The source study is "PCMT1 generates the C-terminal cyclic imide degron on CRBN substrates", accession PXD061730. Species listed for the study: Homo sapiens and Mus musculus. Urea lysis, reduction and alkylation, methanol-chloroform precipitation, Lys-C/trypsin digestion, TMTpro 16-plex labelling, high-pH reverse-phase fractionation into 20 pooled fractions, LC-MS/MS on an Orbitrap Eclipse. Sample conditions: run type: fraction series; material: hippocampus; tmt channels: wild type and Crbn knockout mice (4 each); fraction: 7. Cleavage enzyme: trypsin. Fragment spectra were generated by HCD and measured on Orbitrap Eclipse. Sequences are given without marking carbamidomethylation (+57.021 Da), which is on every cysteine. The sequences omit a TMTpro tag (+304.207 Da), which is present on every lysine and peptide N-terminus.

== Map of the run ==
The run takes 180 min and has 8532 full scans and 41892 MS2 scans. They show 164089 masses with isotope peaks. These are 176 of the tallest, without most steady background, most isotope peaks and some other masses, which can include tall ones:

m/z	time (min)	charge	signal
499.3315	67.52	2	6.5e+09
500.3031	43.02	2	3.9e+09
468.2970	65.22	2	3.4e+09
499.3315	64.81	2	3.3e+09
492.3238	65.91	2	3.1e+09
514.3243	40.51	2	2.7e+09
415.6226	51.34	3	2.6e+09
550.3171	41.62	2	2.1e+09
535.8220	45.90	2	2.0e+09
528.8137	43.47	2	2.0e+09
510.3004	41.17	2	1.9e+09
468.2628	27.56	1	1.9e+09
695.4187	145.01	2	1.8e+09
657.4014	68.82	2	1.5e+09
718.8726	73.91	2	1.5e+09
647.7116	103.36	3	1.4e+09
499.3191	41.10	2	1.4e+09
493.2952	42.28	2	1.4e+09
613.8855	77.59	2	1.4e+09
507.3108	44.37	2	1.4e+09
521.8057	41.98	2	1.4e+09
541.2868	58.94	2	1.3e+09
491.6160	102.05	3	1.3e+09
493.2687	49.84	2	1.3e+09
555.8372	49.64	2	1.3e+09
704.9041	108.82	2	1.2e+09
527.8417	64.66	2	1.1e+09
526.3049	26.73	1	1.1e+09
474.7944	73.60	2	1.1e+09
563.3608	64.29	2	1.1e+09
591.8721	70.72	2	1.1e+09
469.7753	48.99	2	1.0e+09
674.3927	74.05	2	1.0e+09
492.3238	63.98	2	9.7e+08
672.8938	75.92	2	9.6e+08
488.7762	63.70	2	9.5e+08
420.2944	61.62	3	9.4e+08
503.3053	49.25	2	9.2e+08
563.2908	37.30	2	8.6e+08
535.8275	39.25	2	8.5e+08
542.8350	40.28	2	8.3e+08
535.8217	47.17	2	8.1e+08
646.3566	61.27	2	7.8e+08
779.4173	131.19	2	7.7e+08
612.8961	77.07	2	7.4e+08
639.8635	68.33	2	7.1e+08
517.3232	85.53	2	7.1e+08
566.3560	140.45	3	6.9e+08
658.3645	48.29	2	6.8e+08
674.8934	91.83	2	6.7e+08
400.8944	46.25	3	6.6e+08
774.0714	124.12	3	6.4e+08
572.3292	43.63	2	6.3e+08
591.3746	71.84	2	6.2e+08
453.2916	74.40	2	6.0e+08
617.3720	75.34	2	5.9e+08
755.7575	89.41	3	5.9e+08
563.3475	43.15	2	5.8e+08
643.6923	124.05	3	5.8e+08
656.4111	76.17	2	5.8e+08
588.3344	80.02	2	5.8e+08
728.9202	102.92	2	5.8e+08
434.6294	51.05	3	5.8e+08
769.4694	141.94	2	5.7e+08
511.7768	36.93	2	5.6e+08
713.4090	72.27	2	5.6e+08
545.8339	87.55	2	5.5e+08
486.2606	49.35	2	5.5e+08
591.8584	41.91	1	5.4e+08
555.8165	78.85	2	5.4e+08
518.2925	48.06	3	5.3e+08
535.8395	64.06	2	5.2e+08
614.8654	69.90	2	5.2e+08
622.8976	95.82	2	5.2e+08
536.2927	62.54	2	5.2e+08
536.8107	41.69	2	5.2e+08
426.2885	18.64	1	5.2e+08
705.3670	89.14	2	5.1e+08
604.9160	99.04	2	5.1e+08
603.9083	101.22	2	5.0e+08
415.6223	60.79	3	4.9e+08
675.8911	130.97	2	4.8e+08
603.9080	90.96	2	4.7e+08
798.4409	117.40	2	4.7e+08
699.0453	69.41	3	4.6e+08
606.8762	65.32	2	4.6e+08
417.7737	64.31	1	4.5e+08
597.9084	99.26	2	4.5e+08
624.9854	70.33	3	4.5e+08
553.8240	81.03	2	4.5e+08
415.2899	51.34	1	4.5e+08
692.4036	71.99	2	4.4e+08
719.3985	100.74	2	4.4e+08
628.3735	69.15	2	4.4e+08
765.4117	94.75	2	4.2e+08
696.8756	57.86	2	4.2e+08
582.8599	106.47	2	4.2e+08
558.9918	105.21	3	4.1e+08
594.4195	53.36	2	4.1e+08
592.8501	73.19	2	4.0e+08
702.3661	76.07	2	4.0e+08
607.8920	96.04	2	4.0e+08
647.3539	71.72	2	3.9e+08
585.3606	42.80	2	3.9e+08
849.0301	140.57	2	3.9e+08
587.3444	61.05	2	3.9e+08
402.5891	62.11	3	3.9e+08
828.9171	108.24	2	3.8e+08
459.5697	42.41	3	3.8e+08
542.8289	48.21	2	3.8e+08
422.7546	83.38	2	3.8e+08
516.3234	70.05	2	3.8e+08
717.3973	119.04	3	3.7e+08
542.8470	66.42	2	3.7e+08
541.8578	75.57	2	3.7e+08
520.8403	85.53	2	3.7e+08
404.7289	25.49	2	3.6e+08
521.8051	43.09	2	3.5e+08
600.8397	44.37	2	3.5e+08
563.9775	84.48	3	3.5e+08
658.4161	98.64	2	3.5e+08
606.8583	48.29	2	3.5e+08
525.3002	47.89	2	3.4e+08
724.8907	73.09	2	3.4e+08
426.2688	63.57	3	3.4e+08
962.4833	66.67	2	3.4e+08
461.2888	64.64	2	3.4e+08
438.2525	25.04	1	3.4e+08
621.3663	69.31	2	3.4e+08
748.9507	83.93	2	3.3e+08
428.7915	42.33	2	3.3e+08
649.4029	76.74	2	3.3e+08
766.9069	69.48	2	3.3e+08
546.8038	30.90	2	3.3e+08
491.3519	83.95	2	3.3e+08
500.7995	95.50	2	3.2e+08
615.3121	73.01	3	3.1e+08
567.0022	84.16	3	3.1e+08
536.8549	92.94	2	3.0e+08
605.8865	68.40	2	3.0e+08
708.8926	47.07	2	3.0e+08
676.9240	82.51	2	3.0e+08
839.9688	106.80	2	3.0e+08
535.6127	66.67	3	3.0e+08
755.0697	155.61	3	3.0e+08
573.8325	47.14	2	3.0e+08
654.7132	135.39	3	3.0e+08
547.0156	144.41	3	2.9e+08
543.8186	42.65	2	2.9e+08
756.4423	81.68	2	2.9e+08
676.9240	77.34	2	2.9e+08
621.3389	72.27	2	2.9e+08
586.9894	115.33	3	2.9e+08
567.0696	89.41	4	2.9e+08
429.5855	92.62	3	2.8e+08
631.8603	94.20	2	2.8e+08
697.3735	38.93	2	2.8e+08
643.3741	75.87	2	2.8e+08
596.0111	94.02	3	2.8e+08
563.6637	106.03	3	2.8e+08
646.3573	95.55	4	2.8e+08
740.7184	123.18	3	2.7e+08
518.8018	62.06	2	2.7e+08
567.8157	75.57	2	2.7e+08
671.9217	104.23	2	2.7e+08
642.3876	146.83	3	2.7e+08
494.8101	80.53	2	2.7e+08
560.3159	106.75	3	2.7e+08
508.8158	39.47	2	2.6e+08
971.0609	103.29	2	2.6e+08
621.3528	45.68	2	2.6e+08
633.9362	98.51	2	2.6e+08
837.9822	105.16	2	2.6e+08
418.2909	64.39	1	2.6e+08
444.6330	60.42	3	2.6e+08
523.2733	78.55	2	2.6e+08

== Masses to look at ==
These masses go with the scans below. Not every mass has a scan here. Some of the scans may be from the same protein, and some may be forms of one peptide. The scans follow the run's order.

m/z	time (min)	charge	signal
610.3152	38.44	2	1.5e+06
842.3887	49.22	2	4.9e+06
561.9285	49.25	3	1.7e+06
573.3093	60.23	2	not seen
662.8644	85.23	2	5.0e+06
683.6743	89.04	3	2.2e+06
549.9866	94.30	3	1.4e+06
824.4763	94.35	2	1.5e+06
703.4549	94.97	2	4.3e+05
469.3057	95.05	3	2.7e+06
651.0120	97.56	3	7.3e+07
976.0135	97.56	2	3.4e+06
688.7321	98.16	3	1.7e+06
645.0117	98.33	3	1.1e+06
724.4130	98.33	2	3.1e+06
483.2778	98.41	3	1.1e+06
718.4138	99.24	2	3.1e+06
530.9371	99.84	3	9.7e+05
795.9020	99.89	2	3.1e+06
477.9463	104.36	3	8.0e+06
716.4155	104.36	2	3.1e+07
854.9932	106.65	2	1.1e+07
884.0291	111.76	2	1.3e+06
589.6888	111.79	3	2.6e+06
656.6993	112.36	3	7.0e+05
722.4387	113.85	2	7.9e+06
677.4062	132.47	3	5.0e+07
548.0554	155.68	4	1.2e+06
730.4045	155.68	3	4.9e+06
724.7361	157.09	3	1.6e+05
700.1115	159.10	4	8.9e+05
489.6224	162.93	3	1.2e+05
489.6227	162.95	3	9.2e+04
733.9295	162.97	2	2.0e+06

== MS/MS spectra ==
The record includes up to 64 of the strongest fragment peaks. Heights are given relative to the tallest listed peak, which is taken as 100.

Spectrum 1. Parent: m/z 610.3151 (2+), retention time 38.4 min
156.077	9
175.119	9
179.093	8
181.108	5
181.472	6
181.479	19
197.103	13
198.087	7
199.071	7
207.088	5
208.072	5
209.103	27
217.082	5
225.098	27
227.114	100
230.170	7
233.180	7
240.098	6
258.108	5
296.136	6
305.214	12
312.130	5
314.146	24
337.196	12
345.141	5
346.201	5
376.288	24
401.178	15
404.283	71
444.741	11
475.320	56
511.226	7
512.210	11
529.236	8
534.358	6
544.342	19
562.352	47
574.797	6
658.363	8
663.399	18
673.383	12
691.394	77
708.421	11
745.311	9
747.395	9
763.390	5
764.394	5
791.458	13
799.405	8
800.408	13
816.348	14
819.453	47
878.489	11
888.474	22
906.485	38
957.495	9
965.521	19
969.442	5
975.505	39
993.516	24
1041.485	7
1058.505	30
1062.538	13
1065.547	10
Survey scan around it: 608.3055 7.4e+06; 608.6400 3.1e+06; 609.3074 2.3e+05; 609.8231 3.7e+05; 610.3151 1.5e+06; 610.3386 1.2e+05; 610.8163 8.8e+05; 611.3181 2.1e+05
Matched peaks: y2 +HA = 227.114; y3 +S = 314.146; y4 +S = 401.178; y5 +Q = 529.236; y7 +SE = 745.311; y8 +A = 816.348; b1 +V = 404.283; b2 +A = 475.320; b3 +S = 562.352; b4 +E = 691.394; b5 +Q = 819.453; b6 +S = 906.485; b7 +S = 993.516; y2-H2O = 209.103; y3-H2O = 296.136; y5-H2O = 511.226; y5-NH3 = 512.210; b3-H2O = 544.342; b4-H2O = 673.383; b6-H2O = 888.474; b7-H2O = 975.505; a1 = 376.288; a3 = 534.358; a4 = 663.399; a5 = 791.458; a6 = 878.489; a7 = 965.521; internal SH-CO = 197.103; internal SE-H2O = 199.071; internal SH-H2O = 207.088; internal SE = 217.082; internal SH = 225.098; internal EQ-H2O = 240.098; internal EQ = 258.108; internal SSH = 312.130; internal SEQ = 345.141; intact tag = 305.214
Candidate sequences:
* VASEQSSHA | 99%

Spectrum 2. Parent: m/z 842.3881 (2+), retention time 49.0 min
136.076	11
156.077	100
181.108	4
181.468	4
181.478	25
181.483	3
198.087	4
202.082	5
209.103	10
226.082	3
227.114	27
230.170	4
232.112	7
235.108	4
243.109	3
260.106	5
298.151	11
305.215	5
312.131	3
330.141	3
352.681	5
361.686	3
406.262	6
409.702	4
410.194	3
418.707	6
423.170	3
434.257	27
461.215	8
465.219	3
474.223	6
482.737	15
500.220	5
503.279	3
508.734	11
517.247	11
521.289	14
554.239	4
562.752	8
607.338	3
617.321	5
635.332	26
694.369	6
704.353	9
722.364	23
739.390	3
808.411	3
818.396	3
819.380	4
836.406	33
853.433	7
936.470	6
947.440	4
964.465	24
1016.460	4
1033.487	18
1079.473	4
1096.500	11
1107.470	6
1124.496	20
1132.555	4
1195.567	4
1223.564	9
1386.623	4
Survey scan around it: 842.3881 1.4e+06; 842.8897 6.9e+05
Matched peaks: y1 +H = 156.077; y2 +A = 227.114; y3 +A = 298.151; y4 +Y = 461.215; b1 +E = 434.257; b2 +S = 521.289; b3 +N = 635.332; b4 +S = 722.364; b5 +N = 836.406; b6 +Q = 964.465; b7 +C = 1124.496; b8 +V = 1223.564; b9 +Y = 1386.623; y2-H2O = 209.103; b2-H2O = 503.279; b3-H2O = 617.321; b4-H2O = 704.353; b5-H2O = 818.396; b5-NH3 = 819.380; b6-NH3 = 947.440; b7-NH3 = 1107.470; a1 = 406.262; a3 = 607.338; a4 = 694.369; a5 = 808.411; a6 = 936.470; a7 = 1096.500; a8 = 1195.567; internal SN = 202.082; internal CV-CO = 232.112; internal YA = 235.108; internal NQ = 243.109; internal CV = 260.106; internal SNQ-H2O = 312.131; internal SNQ = 330.141; internal CVY = 423.170; imm(Y) = 136.076; intact tag = 305.215
Candidate sequences:
* ESNSNQCVYAAH | 99%

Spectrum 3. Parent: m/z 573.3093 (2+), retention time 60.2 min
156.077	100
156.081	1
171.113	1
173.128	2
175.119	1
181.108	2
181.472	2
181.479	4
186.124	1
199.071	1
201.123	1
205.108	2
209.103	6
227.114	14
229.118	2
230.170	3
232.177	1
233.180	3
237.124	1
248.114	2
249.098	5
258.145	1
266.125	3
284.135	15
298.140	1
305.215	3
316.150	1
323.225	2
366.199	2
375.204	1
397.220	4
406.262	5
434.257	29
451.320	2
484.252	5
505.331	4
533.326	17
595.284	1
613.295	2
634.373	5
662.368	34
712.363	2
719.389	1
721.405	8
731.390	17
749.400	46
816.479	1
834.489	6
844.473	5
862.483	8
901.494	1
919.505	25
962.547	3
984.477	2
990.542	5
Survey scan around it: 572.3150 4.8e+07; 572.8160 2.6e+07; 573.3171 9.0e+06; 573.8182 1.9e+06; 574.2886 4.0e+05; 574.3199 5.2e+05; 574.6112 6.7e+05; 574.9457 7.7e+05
Matched peaks: y1 +H = 156.077; y2 +A = 227.114; y3 +G = 284.135; y4 +I = 397.220; y5 +S = 484.252; y6 +E = 613.295; y7 +V = 712.363; b1 +E = 434.257; b2 +V = 533.326; b3 +E = 662.368; b4 +S = 749.400; b5 +I = 862.483; b6 +G = 919.505; b7 +A = 990.542; y2-H2O = 209.103; y3-H2O = 266.125; y6-H2O = 595.284; b4-H2O = 731.390; b5-H2O = 844.473; b6-H2O = 901.494; a1 = 406.262; a2 = 505.331; a3 = 634.373; a4 = 721.405; a5 = 834.489; a7 = 962.547; internal IG = 171.113; internal SI-CO = 173.128; internal SI = 201.123; internal VE = 229.118; internal SIG = 258.145; internal VES-H2O = 298.140; internal VES = 316.150; intact tag = 305.215
Candidate sequences:
* EVESIGAH | 99%

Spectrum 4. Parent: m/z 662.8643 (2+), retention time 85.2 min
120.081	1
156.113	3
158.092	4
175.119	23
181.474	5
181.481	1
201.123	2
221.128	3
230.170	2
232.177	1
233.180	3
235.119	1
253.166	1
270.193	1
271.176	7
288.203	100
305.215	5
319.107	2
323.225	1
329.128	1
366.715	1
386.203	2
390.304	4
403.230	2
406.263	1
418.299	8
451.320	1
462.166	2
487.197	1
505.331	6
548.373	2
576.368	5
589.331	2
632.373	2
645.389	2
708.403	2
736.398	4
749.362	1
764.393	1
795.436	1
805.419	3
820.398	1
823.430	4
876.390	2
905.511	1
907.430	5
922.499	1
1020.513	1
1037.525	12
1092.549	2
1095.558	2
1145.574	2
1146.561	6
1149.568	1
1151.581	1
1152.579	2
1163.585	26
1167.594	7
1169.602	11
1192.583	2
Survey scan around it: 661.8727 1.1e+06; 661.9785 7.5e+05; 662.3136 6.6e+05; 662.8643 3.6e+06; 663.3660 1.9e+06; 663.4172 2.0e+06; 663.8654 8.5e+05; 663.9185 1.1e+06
Matched peaks: y1 +R = 175.119; y2 +I = 288.203; y3 +D = 403.230; y5 +SV = 589.331; y6 +C = 749.362; y7 +A = 820.398; y8 +S = 907.430; b1 +L = 418.299; b2 +S = 505.331; b3 +A = 576.368; b4 +C = 736.398; b5 +S = 823.430; b6 +V = 922.499; b7 +D = 1037.525; y1-NH3 = 158.092; y2-H2O = 270.193; y2-NH3 = 271.176; y3-NH3 = 386.203; b5-H2O = 805.419; a1 = 390.304; a3 = 548.373; a4 = 708.403; a5 = 795.436; internal SAC = 319.107; internal CSVD = 462.166; intact tag = 305.215
Candidate sequences:
* LSACSVDIR | 99%

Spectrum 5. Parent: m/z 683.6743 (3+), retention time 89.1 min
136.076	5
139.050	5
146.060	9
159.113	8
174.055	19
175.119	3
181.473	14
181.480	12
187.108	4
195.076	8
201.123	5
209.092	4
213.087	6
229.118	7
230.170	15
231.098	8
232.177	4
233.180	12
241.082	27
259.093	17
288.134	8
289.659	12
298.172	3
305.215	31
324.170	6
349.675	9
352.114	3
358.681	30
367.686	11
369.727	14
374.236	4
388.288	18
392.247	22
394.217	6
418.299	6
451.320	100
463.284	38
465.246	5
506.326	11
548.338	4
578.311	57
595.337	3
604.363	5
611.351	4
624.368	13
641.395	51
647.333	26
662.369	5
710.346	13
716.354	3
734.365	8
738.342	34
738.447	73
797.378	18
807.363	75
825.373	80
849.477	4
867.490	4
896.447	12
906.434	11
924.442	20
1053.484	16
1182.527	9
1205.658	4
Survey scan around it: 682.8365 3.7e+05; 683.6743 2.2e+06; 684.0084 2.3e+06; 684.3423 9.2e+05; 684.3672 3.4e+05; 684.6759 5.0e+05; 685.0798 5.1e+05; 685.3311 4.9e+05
Matched peaks: y1 +K = 451.320; y2 +W[+3.9949] = 641.395; y3 +P = 738.447; y3^2+ = 369.727; y4 +E = 867.490; b1 +S = 392.247; b2 +A = 463.284; b3 +D = 578.311; b4 +C = 738.342; b5 +S = 825.373; b6 +V = 924.442; b7 +E = 1053.484; b8 +E = 1182.527; y2-NH3 = 624.368; y4-H2O = 849.477; y8-H2O^2+ = 647.333; b5-H2O = 807.363; b6-H2O = 906.434; a4 = 710.346; a5 = 797.378; a6 = 896.447; internal SV-CO = 159.113; internal SV = 187.108; internal VE-CO = 201.123; internal VE = 229.118; internal EE-CO = 231.098; internal EE-H2O = 241.082; internal EE = 259.093; internal PW[+3.9949] = 288.134; intact tag = 305.215
Candidate sequences:
* SADCSVEEEPW[+3.9949]K | 90%

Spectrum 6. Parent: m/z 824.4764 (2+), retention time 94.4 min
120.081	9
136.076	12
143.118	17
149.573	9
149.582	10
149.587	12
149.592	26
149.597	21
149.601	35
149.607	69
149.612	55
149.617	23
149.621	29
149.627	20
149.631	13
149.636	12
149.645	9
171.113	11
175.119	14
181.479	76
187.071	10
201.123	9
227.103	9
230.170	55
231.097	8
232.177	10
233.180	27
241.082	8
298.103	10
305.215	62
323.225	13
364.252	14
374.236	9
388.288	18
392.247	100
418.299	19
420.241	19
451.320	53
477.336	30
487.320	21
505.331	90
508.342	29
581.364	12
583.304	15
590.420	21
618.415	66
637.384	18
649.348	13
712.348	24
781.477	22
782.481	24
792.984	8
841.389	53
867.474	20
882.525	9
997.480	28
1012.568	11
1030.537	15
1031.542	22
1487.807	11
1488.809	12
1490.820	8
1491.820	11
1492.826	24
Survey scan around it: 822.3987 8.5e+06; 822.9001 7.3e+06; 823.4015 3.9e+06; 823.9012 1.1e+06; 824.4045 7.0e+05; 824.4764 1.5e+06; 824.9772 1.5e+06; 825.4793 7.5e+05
Matched peaks: y1 +K = 451.320; y2 +G = 508.342; y3 +E = 637.384; y5 +TE = 867.474; y6 +Y = 1030.537; b1 +S = 392.247; b2 +L = 505.331; b3 +I = 618.415; b4 +Y = 781.477; b5 +T = 882.525; b2-H2O = 487.320; a1 = 364.252; a2 = 477.336; a3 = 590.420; imm(Y) = 136.076; intact tag = 305.215
Candidate sequences:
* SLIYTEEGK | 99%

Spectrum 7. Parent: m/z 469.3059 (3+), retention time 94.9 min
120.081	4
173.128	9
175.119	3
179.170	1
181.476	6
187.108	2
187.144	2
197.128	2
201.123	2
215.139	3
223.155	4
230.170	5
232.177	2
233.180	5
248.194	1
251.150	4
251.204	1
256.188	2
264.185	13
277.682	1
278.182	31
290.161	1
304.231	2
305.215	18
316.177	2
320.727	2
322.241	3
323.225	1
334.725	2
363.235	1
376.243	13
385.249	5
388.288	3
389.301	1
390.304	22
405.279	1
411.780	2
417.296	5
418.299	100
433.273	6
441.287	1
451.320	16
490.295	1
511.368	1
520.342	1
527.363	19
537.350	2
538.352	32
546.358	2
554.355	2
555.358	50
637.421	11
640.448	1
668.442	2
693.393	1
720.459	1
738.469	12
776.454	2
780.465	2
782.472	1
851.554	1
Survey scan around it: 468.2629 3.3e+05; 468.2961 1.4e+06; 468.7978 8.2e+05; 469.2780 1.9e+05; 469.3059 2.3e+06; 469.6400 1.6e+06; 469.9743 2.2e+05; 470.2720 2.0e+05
Matched peaks: y1 +K = 451.320; y2 +S = 538.352; y3 +V = 637.421; y4 +T = 738.469; y5 +I = 851.554; b1 +L = 418.299; b2 +H = 555.358; b2^2+ = 278.182; b3 +I = 668.442; b3^2+ = 334.725; b4^2+ +T = 385.249; y2-H2O = 520.342; y4-H2O = 720.459; b2-H2O = 537.350; b4-H2O^2+ = 376.243; a1 = 390.304; a2 = 527.363; a3 = 640.448; internal TV-CO = 173.128; internal VS = 187.108; internal IT-CO = 187.144; internal IT-H2O = 197.128; internal TV = 201.123; internal IT = 215.139; internal HI-CO = 223.155; internal HI = 251.150; intact tag = 305.215
Candidate sequences:
* LHITVSK | 99%

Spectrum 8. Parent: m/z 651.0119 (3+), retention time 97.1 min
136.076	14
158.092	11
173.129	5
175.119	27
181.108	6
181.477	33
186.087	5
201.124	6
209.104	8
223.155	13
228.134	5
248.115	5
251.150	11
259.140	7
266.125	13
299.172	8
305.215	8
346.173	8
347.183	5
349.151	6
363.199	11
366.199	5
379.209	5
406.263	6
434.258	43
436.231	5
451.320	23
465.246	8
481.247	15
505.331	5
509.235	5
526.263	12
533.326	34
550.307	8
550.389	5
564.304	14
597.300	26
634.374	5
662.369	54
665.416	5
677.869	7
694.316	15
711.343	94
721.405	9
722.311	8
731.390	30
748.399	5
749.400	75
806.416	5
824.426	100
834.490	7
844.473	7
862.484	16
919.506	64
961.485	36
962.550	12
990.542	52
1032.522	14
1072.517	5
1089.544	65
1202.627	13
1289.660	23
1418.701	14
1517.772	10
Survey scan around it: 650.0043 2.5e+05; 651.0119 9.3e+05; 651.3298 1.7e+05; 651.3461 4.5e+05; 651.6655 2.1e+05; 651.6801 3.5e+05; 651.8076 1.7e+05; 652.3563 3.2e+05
Compared with scan 3, the neutral mass is about 805.41 Da heavier. Shared peaks include that scan's b1, b2, b3, b4, b5, b6 and b7. Shifted by that mass: that scan's y1 to 961.485 (y8 here), y2 to 1032.522 (y9 here), y3 to 1089.544 (y10 here), y4 to 1202.627 (y11 here), y5 to 1289.660 (y12 here).
Matched peaks: y1 +R = 175.119; y3 +ST = 363.199; y4 +Y = 526.263; y5 +A = 597.300; y6 +N = 711.343; y7 +L = 824.426; y8 +H = 961.485; y8^2+ = 481.247; y9 +A = 1032.522; y10 +G = 1089.544; y11 +I = 1202.627; y12 +S = 1289.660; y13 +E = 1418.701; y14 +V = 1517.772; b1 +E = 434.258; b2 +V = 533.326; b3 +E = 662.369; b4 +S = 749.400; b5 +I = 862.484; b6 +G = 919.506; b7 +A = 990.542; b8^2+ +H = 564.304; b10^2+ +LN = 677.869; y1-NH3 = 158.092; y2-NH3 = 259.140; y3-NH3 = 346.173; y4-NH3 = 509.235; y6-NH3 = 694.316; y7-H2O = 806.416; y10-NH3 = 1072.517; b4-H2O = 731.390; b5-H2O = 844.473; a1 = 406.263; a2 = 505.331; a3 = 634.374; a4 = 721.405; a5 = 834.490; a7 = 962.550; internal SI-CO = 173.129; internal AH-CO = 181.108; internal NA = 186.087; internal SI = 201.124; internal AH = 209.104; internal HL-CO = 223.155; internal LN = 228.134; internal HL = 251.150; internal GAH = 266.125; internal LNA = 299.172; internal NAY = 349.151; internal IGAH = 379.209; internal AHLN = 436.231; imm(Y) = 136.076; intact tag = 305.215
Candidate sequences:
* EVESIGAHLNAYSTR | 99%

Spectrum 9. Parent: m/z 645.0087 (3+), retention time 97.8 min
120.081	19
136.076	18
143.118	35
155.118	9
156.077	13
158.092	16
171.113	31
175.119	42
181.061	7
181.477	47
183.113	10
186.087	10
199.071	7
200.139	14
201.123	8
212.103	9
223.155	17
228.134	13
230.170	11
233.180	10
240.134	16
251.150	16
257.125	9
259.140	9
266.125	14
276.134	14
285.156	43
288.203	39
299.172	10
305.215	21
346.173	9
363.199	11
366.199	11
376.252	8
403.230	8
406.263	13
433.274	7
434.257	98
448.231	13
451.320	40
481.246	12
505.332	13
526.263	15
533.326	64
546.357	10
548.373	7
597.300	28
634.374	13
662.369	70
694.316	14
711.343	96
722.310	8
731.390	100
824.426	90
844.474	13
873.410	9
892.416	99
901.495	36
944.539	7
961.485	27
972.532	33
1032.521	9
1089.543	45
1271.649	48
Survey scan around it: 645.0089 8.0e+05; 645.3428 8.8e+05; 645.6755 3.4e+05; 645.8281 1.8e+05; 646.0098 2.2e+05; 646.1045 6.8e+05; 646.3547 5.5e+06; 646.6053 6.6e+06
Relative to scan 8, the neutral mass is about 18.01 Da lighter. Recurring here: scan 8's y4, y5, y6, y7, y8, y8^2+, y9 and y10. Moved by the same mass: that scan's b4 to 731.390, b5 to 844.474, b6 to 901.495, b7 to 972.532, y12 to 1271.649.
Matched peaks: y1 +R = 175.119; y3 +ST = 363.199; y4 +Y = 526.263; y5 +A = 597.300; y6 +N = 711.343; y7 +L = 824.426; y8 +H = 961.485; y8^2+ = 481.246; y9 +A = 1032.521; y10 +G = 1089.543; y12 +S[-18.0106]I = 1271.649; b1 +E = 434.257; b2 +V = 533.326; b3 +E = 662.369; b4 +S[-18.0106] = 731.390; b5 +I = 844.474; b6 +G = 901.495; b7 +A = 972.532; y1-NH3 = 158.092; y2-NH3 = 259.140; y3-NH3 = 346.173; y6-NH3 = 694.316; a1 = 406.263; a2 = 505.332; a3 = 634.374; a7 = 944.539; internal IG-CO = 143.118; internal S[-18.0106]I-CO = 155.118; internal IG = 171.113; internal ES[-18.0106]-H2O = 181.061; internal S[-18.0106]I = 183.113; internal NA = 186.087; internal ES[-18.0106] = 199.071; internal LN-CO = 200.139; internal HL-CO = 223.155; internal LN = 228.134; internal S[-18.0106]IG = 240.134; internal HL = 251.150; internal GAH = 266.125; internal LNA = 299.172; imm(Y) = 136.076; intact tag = 305.215
Candidate sequences:
* EVES[-18.0106]IGAHLNAYSTR | 90%

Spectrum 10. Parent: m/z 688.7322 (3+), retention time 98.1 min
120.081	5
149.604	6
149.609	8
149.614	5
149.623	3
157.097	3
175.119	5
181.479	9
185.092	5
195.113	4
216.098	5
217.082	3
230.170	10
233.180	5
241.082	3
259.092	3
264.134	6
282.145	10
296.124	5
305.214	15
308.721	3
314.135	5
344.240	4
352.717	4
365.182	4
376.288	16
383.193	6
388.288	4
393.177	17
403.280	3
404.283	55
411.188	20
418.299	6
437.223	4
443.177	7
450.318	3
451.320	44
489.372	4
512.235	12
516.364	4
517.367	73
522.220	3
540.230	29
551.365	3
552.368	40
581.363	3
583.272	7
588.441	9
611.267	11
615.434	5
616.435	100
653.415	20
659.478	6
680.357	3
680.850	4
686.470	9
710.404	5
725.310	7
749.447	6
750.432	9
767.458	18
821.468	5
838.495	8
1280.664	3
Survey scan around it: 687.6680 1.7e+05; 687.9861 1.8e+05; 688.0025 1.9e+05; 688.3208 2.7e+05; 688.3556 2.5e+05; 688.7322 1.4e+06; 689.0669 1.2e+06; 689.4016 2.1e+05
Matched peaks: y1 +K = 451.320; y2 +T = 552.368; y3 +T = 653.415; y4 +N = 767.458; y5 +A = 838.495; y9 = 1280.664; b1 +V = 404.283; b2 +L = 517.367; b3 +V = 616.435; y4-H2O = 749.447; y4-NH3 = 750.432; y5-NH3 = 821.468; y10-H2O^2+ = 680.357; y10-NH3^2+ = 680.850; a1 = 376.288; a2 = 489.372; a3 = 588.441; internal PS-CO = 157.097; internal PS = 185.092; internal PP = 195.113; internal NT = 216.098; internal SE = 217.082; internal EE-H2O = 241.082; internal EE = 259.092; internal PPS-H2O = 264.134; internal PPS = 282.145; internal PSE-H2O = 296.124; internal PSE = 314.135; internal PPSE = 411.188; internal PSEE = 443.177; internal PPSEE = 540.230; internal PPSEEA = 611.267; intact tag = 305.214
Candidate sequences:
* VLVAPPSEEANTTK | 99%

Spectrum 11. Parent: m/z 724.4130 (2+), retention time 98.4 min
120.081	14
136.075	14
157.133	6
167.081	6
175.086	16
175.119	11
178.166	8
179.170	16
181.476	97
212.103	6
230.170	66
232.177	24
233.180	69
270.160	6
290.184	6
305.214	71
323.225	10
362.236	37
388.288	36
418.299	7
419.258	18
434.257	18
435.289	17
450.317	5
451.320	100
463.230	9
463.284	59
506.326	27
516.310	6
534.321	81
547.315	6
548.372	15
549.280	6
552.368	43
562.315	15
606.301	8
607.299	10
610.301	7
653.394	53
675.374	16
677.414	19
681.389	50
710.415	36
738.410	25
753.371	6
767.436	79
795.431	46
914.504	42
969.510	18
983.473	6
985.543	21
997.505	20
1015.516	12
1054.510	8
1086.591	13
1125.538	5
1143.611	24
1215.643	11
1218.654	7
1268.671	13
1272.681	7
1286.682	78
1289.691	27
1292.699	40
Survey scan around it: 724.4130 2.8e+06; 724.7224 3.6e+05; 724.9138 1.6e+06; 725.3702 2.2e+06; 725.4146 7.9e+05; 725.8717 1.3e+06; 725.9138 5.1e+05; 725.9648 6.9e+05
Matched peaks: y1 +K = 451.320; y2 +W[+15.9949] = 653.394; y3 +G = 710.415; y4 +G = 767.436; y5 +F = 914.504; y6 +A = 985.543; y7 +T = 1086.591; b1 +G = 362.236; b2 +T = 463.284; b3 +A = 534.321; b4 +F = 681.389; b5 +G = 738.410; b6 +G = 795.431; b7 +W[+15.9949] = 997.505; b3-H2O = 516.310; a2 = 435.289; a3 = 506.326; a7 = 969.510; imm(F) = 120.081; intact tag = 305.214
Candidate sequences:
* GTAFGGW[+15.9949]K | 90%

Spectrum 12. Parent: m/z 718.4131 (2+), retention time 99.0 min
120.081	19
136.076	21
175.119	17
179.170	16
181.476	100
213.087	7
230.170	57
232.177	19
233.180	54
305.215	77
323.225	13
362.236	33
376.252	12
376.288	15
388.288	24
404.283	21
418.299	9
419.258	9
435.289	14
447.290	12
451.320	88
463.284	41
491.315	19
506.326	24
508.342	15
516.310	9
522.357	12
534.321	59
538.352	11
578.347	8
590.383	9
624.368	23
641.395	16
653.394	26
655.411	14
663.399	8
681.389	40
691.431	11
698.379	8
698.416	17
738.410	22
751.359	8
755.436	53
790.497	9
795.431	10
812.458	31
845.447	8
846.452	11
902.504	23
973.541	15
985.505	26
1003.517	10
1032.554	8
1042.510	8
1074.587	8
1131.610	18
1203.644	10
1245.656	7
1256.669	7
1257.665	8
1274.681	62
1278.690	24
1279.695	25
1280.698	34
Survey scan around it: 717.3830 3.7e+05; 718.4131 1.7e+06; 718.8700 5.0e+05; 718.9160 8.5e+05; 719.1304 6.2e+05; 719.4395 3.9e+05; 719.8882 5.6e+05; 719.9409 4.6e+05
Compared with scan 11, the neutral mass is about 12.00 Da lighter. Recurring here: that scan's b1, b2, b3, b4, b5, b6 and y1. Moved by the same mass: scan 11's b7 to 985.505, y2 to 641.395, y3 to 698.416, y4 to 755.436, y5 to 902.504.
Matched peaks: y1 +K = 451.320; y2 +W[+3.9949] = 641.395; y3 +G = 698.416; y4 +G = 755.436; y5 +F = 902.504; y6 +A = 973.541; y7 +T = 1074.587; b1 +G = 362.236; b2 +T = 463.284; b3 +A = 534.321; b4 +F = 681.389; b5 +G = 738.410; b6 +G = 795.431; b7 +W[+3.9949] = 985.505; y2-NH3 = 624.368; b3-H2O = 516.310; a2 = 435.289; a3 = 506.326; a4 = 653.394; imm(F) = 120.081; intact tag = 305.215
Candidate sequences:
* GTAFGGW[+3.9949]K | 90%

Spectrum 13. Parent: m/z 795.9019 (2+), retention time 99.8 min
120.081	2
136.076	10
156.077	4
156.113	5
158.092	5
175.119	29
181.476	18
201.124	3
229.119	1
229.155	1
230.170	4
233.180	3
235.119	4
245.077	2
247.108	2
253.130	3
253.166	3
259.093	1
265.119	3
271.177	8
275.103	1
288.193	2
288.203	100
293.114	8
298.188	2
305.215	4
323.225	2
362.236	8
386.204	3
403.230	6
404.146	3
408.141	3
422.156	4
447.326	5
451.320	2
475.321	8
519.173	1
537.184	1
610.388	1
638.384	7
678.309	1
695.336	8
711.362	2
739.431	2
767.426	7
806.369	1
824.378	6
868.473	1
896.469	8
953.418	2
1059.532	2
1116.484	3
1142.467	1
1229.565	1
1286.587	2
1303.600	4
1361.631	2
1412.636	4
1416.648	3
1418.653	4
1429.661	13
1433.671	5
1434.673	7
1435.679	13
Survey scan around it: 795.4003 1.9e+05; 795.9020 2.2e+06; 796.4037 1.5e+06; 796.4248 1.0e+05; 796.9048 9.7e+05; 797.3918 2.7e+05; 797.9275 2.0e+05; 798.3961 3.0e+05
Matched peaks: y1 +R = 175.119; y2 +I = 288.203; y3 +D = 403.230; y5 +YE = 695.336; y6 +E = 824.378; y7 +E = 953.418; y8 +Y = 1116.484; y9 +I = 1229.565; b1 +G = 362.236; b2 +I = 475.321; b3 +Y = 638.384; b4 +E = 767.426; b5 +E = 896.469; b6 +Y = 1059.532; b8 +ED = 1303.600; y1-NH3 = 158.092; y2-NH3 = 271.177; y3-NH3 = 386.204; y5-NH3 = 678.309; y6-H2O = 806.369; a2 = 447.326; a3 = 610.388; a4 = 739.431; a5 = 868.473; internal DI-CO = 201.124; internal DI = 229.119; internal ED = 245.077; internal EE = 259.093; internal YE-CO = 265.119; internal YE-H2O = 275.103; internal YE = 293.114; internal YEE-H2O = 404.146; internal YED = 408.141; internal YEE = 422.156; internal EYED = 537.184; imm(Y) = 136.076; intact tag = 305.215
Candidate sequences:
* GIYEEYEDIR | 99%

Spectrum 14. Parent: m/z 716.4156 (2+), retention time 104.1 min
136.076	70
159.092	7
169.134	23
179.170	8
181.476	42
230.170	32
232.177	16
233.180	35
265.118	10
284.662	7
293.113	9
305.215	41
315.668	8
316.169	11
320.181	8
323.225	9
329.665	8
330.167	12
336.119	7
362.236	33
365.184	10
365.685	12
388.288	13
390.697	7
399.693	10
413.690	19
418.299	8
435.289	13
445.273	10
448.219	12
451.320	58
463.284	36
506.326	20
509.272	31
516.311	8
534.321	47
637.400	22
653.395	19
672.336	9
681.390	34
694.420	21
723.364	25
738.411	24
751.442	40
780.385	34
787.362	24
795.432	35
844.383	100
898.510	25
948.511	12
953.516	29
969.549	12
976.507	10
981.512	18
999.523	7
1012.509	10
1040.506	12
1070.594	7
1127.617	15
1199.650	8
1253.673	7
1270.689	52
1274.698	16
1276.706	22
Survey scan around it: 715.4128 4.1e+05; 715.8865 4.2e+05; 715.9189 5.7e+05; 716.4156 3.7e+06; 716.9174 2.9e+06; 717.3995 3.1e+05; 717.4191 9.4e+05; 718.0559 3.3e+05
Against scan 12, the neutral mass is about 3.99 Da lighter. The peaks in common include scan 12's b1, b2, b3, b4, b5, b6 and y1. Shifted by that mass: scan 12's b7 to 981.512, y2 to 637.400, y3 to 694.420, y4 to 751.442, y5 to 898.510.
Matched peaks: y1 +K = 451.320; y2 +W = 637.400; y3 +G = 694.420; y4 +G = 751.442; y5 +F = 898.510; y6 +A = 969.549; y7 +T = 1070.594; b1 +G = 362.236; b2 +T = 463.284; b3 +A = 534.321; b4 +F = 681.390; b5 +G = 738.411; b6 +G = 795.432; b7 +W = 981.512; b2-H2O = 445.273; b3-H2O = 516.311; a2 = 435.289; a3 = 506.326; a4 = 653.395; a7 = 953.516; imm(W) = 159.092; intact tag = 305.215
Candidate sequences:
* GTAFGGWK | 99%

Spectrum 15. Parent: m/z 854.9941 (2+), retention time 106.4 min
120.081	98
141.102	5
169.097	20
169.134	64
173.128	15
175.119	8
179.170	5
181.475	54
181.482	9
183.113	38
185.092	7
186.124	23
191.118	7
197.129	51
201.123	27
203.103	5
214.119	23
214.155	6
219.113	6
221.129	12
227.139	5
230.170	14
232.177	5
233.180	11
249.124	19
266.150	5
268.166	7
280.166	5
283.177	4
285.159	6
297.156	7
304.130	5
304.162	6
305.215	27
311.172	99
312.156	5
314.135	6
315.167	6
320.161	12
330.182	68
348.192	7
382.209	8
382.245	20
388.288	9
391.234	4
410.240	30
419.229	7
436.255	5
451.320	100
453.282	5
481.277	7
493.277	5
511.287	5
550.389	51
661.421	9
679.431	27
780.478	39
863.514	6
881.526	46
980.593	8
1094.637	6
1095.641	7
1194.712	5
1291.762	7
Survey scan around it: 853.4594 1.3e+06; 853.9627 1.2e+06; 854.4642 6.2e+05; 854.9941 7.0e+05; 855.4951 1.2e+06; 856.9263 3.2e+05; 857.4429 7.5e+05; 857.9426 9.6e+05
Matched peaks: -
Candidate sequences: none found

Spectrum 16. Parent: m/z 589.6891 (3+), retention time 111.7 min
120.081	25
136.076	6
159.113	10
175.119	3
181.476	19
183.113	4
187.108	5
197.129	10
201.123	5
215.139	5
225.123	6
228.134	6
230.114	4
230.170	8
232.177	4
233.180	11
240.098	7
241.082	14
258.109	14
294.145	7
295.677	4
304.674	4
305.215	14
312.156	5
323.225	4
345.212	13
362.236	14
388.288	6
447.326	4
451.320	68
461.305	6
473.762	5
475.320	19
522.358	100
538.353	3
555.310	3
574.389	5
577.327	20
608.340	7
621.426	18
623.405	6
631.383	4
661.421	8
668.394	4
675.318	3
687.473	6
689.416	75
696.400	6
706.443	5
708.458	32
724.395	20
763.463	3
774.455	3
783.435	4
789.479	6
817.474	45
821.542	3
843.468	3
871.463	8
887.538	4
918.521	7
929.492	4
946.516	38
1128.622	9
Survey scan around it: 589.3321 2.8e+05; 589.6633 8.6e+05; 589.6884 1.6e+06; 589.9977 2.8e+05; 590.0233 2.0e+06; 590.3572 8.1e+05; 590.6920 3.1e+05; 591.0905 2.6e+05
Matched peaks: y1 +K = 451.320; y2 +A = 522.358; y3 +V = 621.426; y4 +S = 708.458; y5 +I = 821.542; b1 +G = 362.236; b2 +L = 475.320; b4 +DV = 689.416; b5 +Q = 817.474; b6 +E = 946.516; b6-NH3 = 929.492; b8-H2O = 1128.622; a2 = 447.326; a4 = 661.421; a5 = 789.479; a6 = 918.521; internal SV-CO = 159.113; internal IS-H2O = 183.113; internal SV = 187.108; internal IS = 201.123; internal VQ = 228.134; internal QE-CO = 230.114; internal QE-H2O = 240.098; internal QE = 258.109; intact tag = 305.215
Candidate sequences:
* GLDVQEISVAK | 98%

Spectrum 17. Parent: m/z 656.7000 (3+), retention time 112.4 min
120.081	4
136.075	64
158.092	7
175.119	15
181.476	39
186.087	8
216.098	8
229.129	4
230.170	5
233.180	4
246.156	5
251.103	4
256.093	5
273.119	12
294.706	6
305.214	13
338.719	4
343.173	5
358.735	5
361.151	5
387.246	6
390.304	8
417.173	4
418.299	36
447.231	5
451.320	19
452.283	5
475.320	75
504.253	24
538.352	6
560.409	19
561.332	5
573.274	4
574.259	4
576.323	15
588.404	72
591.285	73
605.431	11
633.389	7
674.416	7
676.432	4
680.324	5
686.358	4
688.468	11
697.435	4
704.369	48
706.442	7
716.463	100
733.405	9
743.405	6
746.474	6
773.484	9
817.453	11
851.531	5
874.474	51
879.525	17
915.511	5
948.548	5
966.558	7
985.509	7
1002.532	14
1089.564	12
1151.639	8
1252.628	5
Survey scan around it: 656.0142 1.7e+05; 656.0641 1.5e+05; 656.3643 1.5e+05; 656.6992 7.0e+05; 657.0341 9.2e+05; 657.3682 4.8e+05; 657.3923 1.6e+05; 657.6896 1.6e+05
Matched peaks: y1 +R = 175.119; y2 +A = 246.156; y4 +SN = 447.231; y5 +G = 504.253; y6 +S = 591.285; y7 +I = 704.369; y8 +L = 817.453; y9 +G = 874.474; y10 +Q = 1002.532; y11 +S = 1089.564; y12 +Y = 1252.628; b1 +L = 418.299; b2 +G = 475.320; b3 +L = 588.404; b4 +Q = 716.463; b5 +Y = 879.525; b6 +S = 966.558; b8 +QG = 1151.639; y1-NH3 = 158.092; y2-NH3 = 229.129; y3-NH3 = 343.173; y6-H2O = 573.274; y6-NH3 = 574.259; y7-H2O = 686.358; y10-NH3 = 985.509; b6-H2O = 948.548; a1 = 390.304; a3 = 560.409; a4 = 688.468; a5 = 851.531; internal QG = 186.087; internal SQ = 216.098; internal YS = 251.103; internal SQG = 273.119; imm(Y) = 136.075; intact tag = 305.214
Candidate sequences:
* LGLQYSQGLISGSNAR | 99%

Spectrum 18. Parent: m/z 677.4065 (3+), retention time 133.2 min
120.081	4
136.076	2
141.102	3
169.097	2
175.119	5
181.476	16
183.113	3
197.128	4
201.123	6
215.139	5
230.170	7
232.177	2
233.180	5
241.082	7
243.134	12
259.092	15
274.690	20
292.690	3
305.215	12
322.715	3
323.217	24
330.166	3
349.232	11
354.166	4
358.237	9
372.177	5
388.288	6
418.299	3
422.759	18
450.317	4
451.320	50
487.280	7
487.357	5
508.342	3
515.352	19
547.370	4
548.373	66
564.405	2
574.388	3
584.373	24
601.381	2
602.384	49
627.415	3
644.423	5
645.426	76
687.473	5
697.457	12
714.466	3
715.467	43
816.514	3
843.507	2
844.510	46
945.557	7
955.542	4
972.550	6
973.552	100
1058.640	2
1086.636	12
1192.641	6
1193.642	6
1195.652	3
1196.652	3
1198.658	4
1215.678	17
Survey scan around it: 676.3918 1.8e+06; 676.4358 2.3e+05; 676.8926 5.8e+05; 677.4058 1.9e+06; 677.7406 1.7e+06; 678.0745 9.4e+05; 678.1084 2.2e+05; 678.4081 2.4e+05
Matched peaks: y1 +K = 451.320; y2 +P = 548.373; y2^2+ = 274.690; y3 +P = 645.426; y3^2+ = 323.217; b2 +PL = 515.352; b3 +S = 602.384; b4 +I = 715.467; b5 +E = 844.510; b6 +E = 973.552; b7 +I = 1086.636; b8 +E = 1215.678; y3-H2O = 627.415; b3-H2O = 584.373; b4-H2O = 697.457; b6-H2O = 955.542; a2 = 487.357; a3 = 574.388; a4 = 687.473; a5 = 816.514; a6 = 945.557; a7 = 1058.640; internal AP-CO = 141.102; internal AP = 169.097; internal LS-H2O = 183.113; internal LS = 201.123; internal IE-CO = 215.139; internal EE-H2O = 241.082; internal IE = 243.134; internal EE = 259.092; internal SIE = 330.166; internal IEE-H2O = 354.166; internal IEE = 372.177; intact tag = 305.215
Candidate sequences:
* PLSIEEIEVAPPK | 98%

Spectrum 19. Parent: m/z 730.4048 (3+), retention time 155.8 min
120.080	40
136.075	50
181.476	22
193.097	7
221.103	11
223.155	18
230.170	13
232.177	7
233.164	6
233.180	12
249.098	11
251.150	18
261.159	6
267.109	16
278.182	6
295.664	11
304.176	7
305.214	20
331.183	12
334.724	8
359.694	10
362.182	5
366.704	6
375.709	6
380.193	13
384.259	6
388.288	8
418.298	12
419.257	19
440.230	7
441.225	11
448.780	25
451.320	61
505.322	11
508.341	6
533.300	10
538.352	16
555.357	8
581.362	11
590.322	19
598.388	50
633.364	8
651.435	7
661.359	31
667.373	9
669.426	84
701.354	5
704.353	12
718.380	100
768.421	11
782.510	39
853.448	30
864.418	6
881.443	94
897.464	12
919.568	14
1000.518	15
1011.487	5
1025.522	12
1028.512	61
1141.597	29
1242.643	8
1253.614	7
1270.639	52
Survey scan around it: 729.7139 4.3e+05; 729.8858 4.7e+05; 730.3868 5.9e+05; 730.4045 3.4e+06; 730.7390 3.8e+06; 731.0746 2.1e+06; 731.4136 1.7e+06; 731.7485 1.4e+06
Matched peaks: y1 +K = 451.320; y2 +F = 598.388; y3 +A = 669.426; y4 +L = 782.510; y5 +H = 919.568; b1 +N = 419.257; b2 +N = 533.300; b3 +G = 590.322; b4 +A = 661.359; b5 +G = 718.380; b6 +Y = 881.443; b7 +F = 1028.512; b8 +L = 1141.597; b9 +E = 1270.639; b10^2+ +H = 704.353; b5-NH3 = 701.354; b6-NH3 = 864.418; b7-NH3 = 1011.487; b9-NH3 = 1253.614; a4 = 633.364; a6 = 853.448; a7 = 1000.518; a9 = 1242.643; internal HL-CO = 223.155; internal FL-CO = 233.164; internal EH-H2O = 249.098; internal HL = 251.150; internal FL = 261.159; internal EH = 267.109; internal LEH-H2O = 362.182; internal LEH = 380.193; imm(F) = 120.080; imm(Y) = 136.075; intact tag = 305.214
Candidate sequences:
* NNGAGYFLEHLAFK | 99%
Likely interfering peptide: NFTTEQVTAMLLSK/3 at m/z 731.08, with y2 = 538.352; y3 = 651.435; b3 = 667.373; b4 = 768.421; b5 = 897.464; b6 = 1025.522

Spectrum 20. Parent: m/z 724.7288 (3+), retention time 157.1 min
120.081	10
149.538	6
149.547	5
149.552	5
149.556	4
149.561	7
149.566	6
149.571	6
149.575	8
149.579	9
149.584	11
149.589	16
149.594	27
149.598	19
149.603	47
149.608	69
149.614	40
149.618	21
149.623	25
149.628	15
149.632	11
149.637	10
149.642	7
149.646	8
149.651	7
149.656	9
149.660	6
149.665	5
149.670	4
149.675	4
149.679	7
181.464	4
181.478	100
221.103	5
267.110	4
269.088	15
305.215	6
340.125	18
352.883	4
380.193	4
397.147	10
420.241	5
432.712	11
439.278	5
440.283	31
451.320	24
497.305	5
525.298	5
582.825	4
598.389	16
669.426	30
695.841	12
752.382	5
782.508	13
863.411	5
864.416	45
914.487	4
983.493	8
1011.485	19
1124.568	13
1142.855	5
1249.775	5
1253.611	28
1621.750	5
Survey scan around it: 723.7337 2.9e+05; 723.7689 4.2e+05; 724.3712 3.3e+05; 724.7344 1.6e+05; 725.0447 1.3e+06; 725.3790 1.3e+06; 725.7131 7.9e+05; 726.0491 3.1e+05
Matched peaks: y1 +K = 451.320; y2 +F = 598.389; y3 +A = 669.426; y4 +L = 782.508; b6 = 864.416; b7 +F = 1011.485; b8 +L = 1124.568; b9 +E = 1253.611; b10^2+ +H = 695.841; b11^2+ +L = 752.382; a7 = 983.493; internal LEH = 380.193; imm(F) = 120.081; intact tag = 305.215
Candidate sequences:
* N[-17.0265]NGAGYFLEHLAFK | 35%
* NN[-17.0265]GAGYFLEHLAFK | 35%

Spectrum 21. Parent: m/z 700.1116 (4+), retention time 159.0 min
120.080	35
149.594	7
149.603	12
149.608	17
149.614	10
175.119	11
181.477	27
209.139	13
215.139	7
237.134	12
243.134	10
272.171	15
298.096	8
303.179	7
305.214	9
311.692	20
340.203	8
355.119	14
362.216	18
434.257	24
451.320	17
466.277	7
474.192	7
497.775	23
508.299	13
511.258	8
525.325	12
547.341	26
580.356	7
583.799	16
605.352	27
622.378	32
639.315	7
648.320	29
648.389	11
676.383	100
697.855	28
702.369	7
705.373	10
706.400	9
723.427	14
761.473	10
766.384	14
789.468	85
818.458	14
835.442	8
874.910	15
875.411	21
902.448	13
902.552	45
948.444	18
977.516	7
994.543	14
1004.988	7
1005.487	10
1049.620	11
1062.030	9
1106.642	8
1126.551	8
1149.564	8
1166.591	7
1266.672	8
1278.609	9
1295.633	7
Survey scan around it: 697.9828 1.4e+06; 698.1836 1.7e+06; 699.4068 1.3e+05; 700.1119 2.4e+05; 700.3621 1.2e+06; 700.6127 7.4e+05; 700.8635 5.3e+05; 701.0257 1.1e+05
Matched peaks: y1 +R = 175.119; y2 +P = 272.171; y4 +PR = 525.325; y5 +P = 622.378; y5^2+ = 311.692; y6 +T = 723.427; y6^2+ = 362.216; y9 +AAE = 994.543; y9^2+ = 497.775; y11 +GD = 1166.591; y11^2+ = 583.799; y12 +E = 1295.633; y12^2+ = 648.320; y13^2+ +V = 697.855; y14^2+ +H = 766.384; y14^3+ = 511.258; y16^2+ +GC = 874.910; y17^2+ +F = 948.444; y18^2+ +L = 1004.988; b1 +E = 434.257; b2 +L = 547.341; b3 +E = 676.383; b4 +L = 789.468; b5 +L = 902.552; b6 +F = 1049.620; b7 +G = 1106.642; b8 +C = 1266.672; b9^2+ +H = 702.369; b13^2+ = 902.448; y4-NH3 = 508.299; y5-NH3 = 605.352; y5-NH3^2+ = 303.179; y6-NH3 = 706.400; y7-NH3 = 835.442; y9-NH3 = 977.516; y11-NH3 = 1149.564; y12-NH3 = 1278.609; y12-H2O^2+ = 639.315; a3 = 648.389; a4 = 761.473; internal HV-CO = 209.139; internal LE-CO = 215.139; internal HV = 237.134; internal LE = 243.134; internal CH = 298.096; internal GCH = 355.119; imm(F) = 120.080; intact tag = 305.214; y16^2+ 13C = 875.411; y18^2+ 13C = 1005.487
Candidate sequences:
* ELELLFGCHVEGDAAETPPRPR | 99%

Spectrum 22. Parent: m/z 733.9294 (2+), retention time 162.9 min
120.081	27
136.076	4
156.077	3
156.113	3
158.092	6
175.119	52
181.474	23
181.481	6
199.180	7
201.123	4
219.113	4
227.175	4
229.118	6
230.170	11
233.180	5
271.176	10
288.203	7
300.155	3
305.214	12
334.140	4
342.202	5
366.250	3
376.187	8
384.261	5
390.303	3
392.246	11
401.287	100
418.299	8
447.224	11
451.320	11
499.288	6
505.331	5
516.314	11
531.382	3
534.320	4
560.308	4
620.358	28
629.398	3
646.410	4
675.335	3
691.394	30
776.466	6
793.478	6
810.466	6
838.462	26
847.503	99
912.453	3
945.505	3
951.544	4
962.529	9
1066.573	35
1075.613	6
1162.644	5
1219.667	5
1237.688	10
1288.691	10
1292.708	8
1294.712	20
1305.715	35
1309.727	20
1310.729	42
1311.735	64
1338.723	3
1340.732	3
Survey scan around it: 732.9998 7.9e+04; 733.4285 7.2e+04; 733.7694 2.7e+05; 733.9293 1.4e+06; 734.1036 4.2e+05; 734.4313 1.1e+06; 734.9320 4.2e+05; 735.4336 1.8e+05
Matched peaks: y1 +R = 175.119; y2 +I = 288.203; y3 +L = 401.287; y4 +D = 516.314; y5 +L = 629.398; y6 +F = 776.466; y7 +A = 847.503; y8 +D = 962.529; y9 +L = 1075.613; b1 +S = 392.246; b2 +L = 505.331; b3 +D = 620.358; b4 +A = 691.394; b5 +F = 838.462; b6 +L = 951.544; b7 +D = 1066.573; y1-NH3 = 158.092; y2-NH3 = 271.176; y3-NH3 = 384.261; y4-NH3 = 499.288; y8-NH3 = 945.505; a5 = 810.466; internal LI-CO = 199.180; internal LD-CO = 201.123; internal AF = 219.113; internal LI = 227.175; internal LD = 229.118; internal LDA = 300.155; internal DAF = 334.140; internal LDL = 342.202; internal FLD = 376.187; internal LDAF = 447.224; imm(F) = 120.081; intact tag = 305.214
Candidate sequences:
* SLDAFLDLIR | 99%

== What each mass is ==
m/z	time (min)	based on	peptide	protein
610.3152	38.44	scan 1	VASEQSSHA	Uqcrc1
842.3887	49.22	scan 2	ESNSNQCVYAAH	Slc1a2
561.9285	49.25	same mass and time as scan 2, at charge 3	ESNSNQCVYAAH	Slc1a2
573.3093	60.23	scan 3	EVESIGAH	Uqcrc1
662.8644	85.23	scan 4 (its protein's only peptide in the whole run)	LSACSVDIR	Mterf2 (rests on one peptide)
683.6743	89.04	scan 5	SADCSVEEEPW[+3.9949]K	Slc1a2
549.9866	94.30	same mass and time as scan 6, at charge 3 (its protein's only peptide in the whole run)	SLIYTEEGK	Ntng1 (rests on one peptide)
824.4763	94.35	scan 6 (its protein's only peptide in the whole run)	SLIYTEEGK	Ntng1 (rests on one peptide)
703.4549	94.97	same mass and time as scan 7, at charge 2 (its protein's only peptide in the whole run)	LHITVSK	Rragc (rests on one peptide)
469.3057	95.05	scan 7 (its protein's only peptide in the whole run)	LHITVSK	Rragc (rests on one peptide)
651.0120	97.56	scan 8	EVESIGAHLNAYSTR	Uqcrc1
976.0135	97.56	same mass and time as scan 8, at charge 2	EVESIGAHLNAYSTR	Uqcrc1
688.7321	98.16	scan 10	VLVAPPSEEANTTK	Slc1a2
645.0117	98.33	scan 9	EVES[-18.0106]IGAHLNAYSTR	Uqcrc1
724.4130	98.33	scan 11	GTAFGGW[+15.9949]K	Adh5
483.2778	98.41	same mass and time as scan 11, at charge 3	GTAFGGW[+15.9949]K	Adh5
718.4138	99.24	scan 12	GTAFGGW[+3.9949]K	Adh5
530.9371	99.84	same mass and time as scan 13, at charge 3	GIYEEYEDIR	Ptpn9
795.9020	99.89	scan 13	GIYEEYEDIR	Ptpn9
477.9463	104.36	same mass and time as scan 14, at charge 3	GTAFGGWK	Adh5
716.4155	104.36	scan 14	GTAFGGWK	Adh5
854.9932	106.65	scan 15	unlabelled	-
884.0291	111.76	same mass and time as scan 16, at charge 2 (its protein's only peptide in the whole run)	GLDVQEISVAK	Plg (rests on one peptide)
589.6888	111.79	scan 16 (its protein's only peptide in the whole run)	GLDVQEISVAK	Plg (rests on one peptide)
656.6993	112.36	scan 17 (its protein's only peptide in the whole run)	LGLQYSQGLISGSNAR	Eif2b4 (rests on one peptide)
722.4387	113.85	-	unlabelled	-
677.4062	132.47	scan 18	PLSIEEIEVAPPK	Adh5
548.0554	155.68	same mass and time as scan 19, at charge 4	NNGAGYFLEHLAFK	Uqcrc1
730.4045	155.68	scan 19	NNGAGYFLEHLAFK	Uqcrc1
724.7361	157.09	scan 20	N[-17.0265]NGAGYFLEHLAFK (only a guess)	Uqcrc1, if the peptide is right
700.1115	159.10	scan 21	ELELLFGCHVEGDAAETPPRPR	Map2k1
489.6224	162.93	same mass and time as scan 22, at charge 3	SLDAFLDLIR	Slc1a2
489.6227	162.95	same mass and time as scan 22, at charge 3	SLDAFLDLIR	Slc1a2
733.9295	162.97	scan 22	SLDAFLDLIR	Slc1a2

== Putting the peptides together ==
- Scans 1, 3, 8, 9 and 19: 4 peptides of Cytochrome b-c1 complex subunit 1, mitochondrial (Uqcrc1, Q9CZ13). These scans cover residues 59-67, 86-99 and 112-126 of its 480 residues. Scan 20 may belong here too.
- Scans 2, 5, 10 and 22: 4 peptides of Excitatory amino acid transporter 2 (Slc1a2, P43006). These scans cover residues 164-173, 195-208, 529-540 and 558-569 of its 572 residues.
- Scans 11, 12, 14 and 18: 2 peptides of Alcohol dehydrogenase class-3 (Adh5, P28474). These scans cover residues 19-31 and 316-323 of its 374 residues.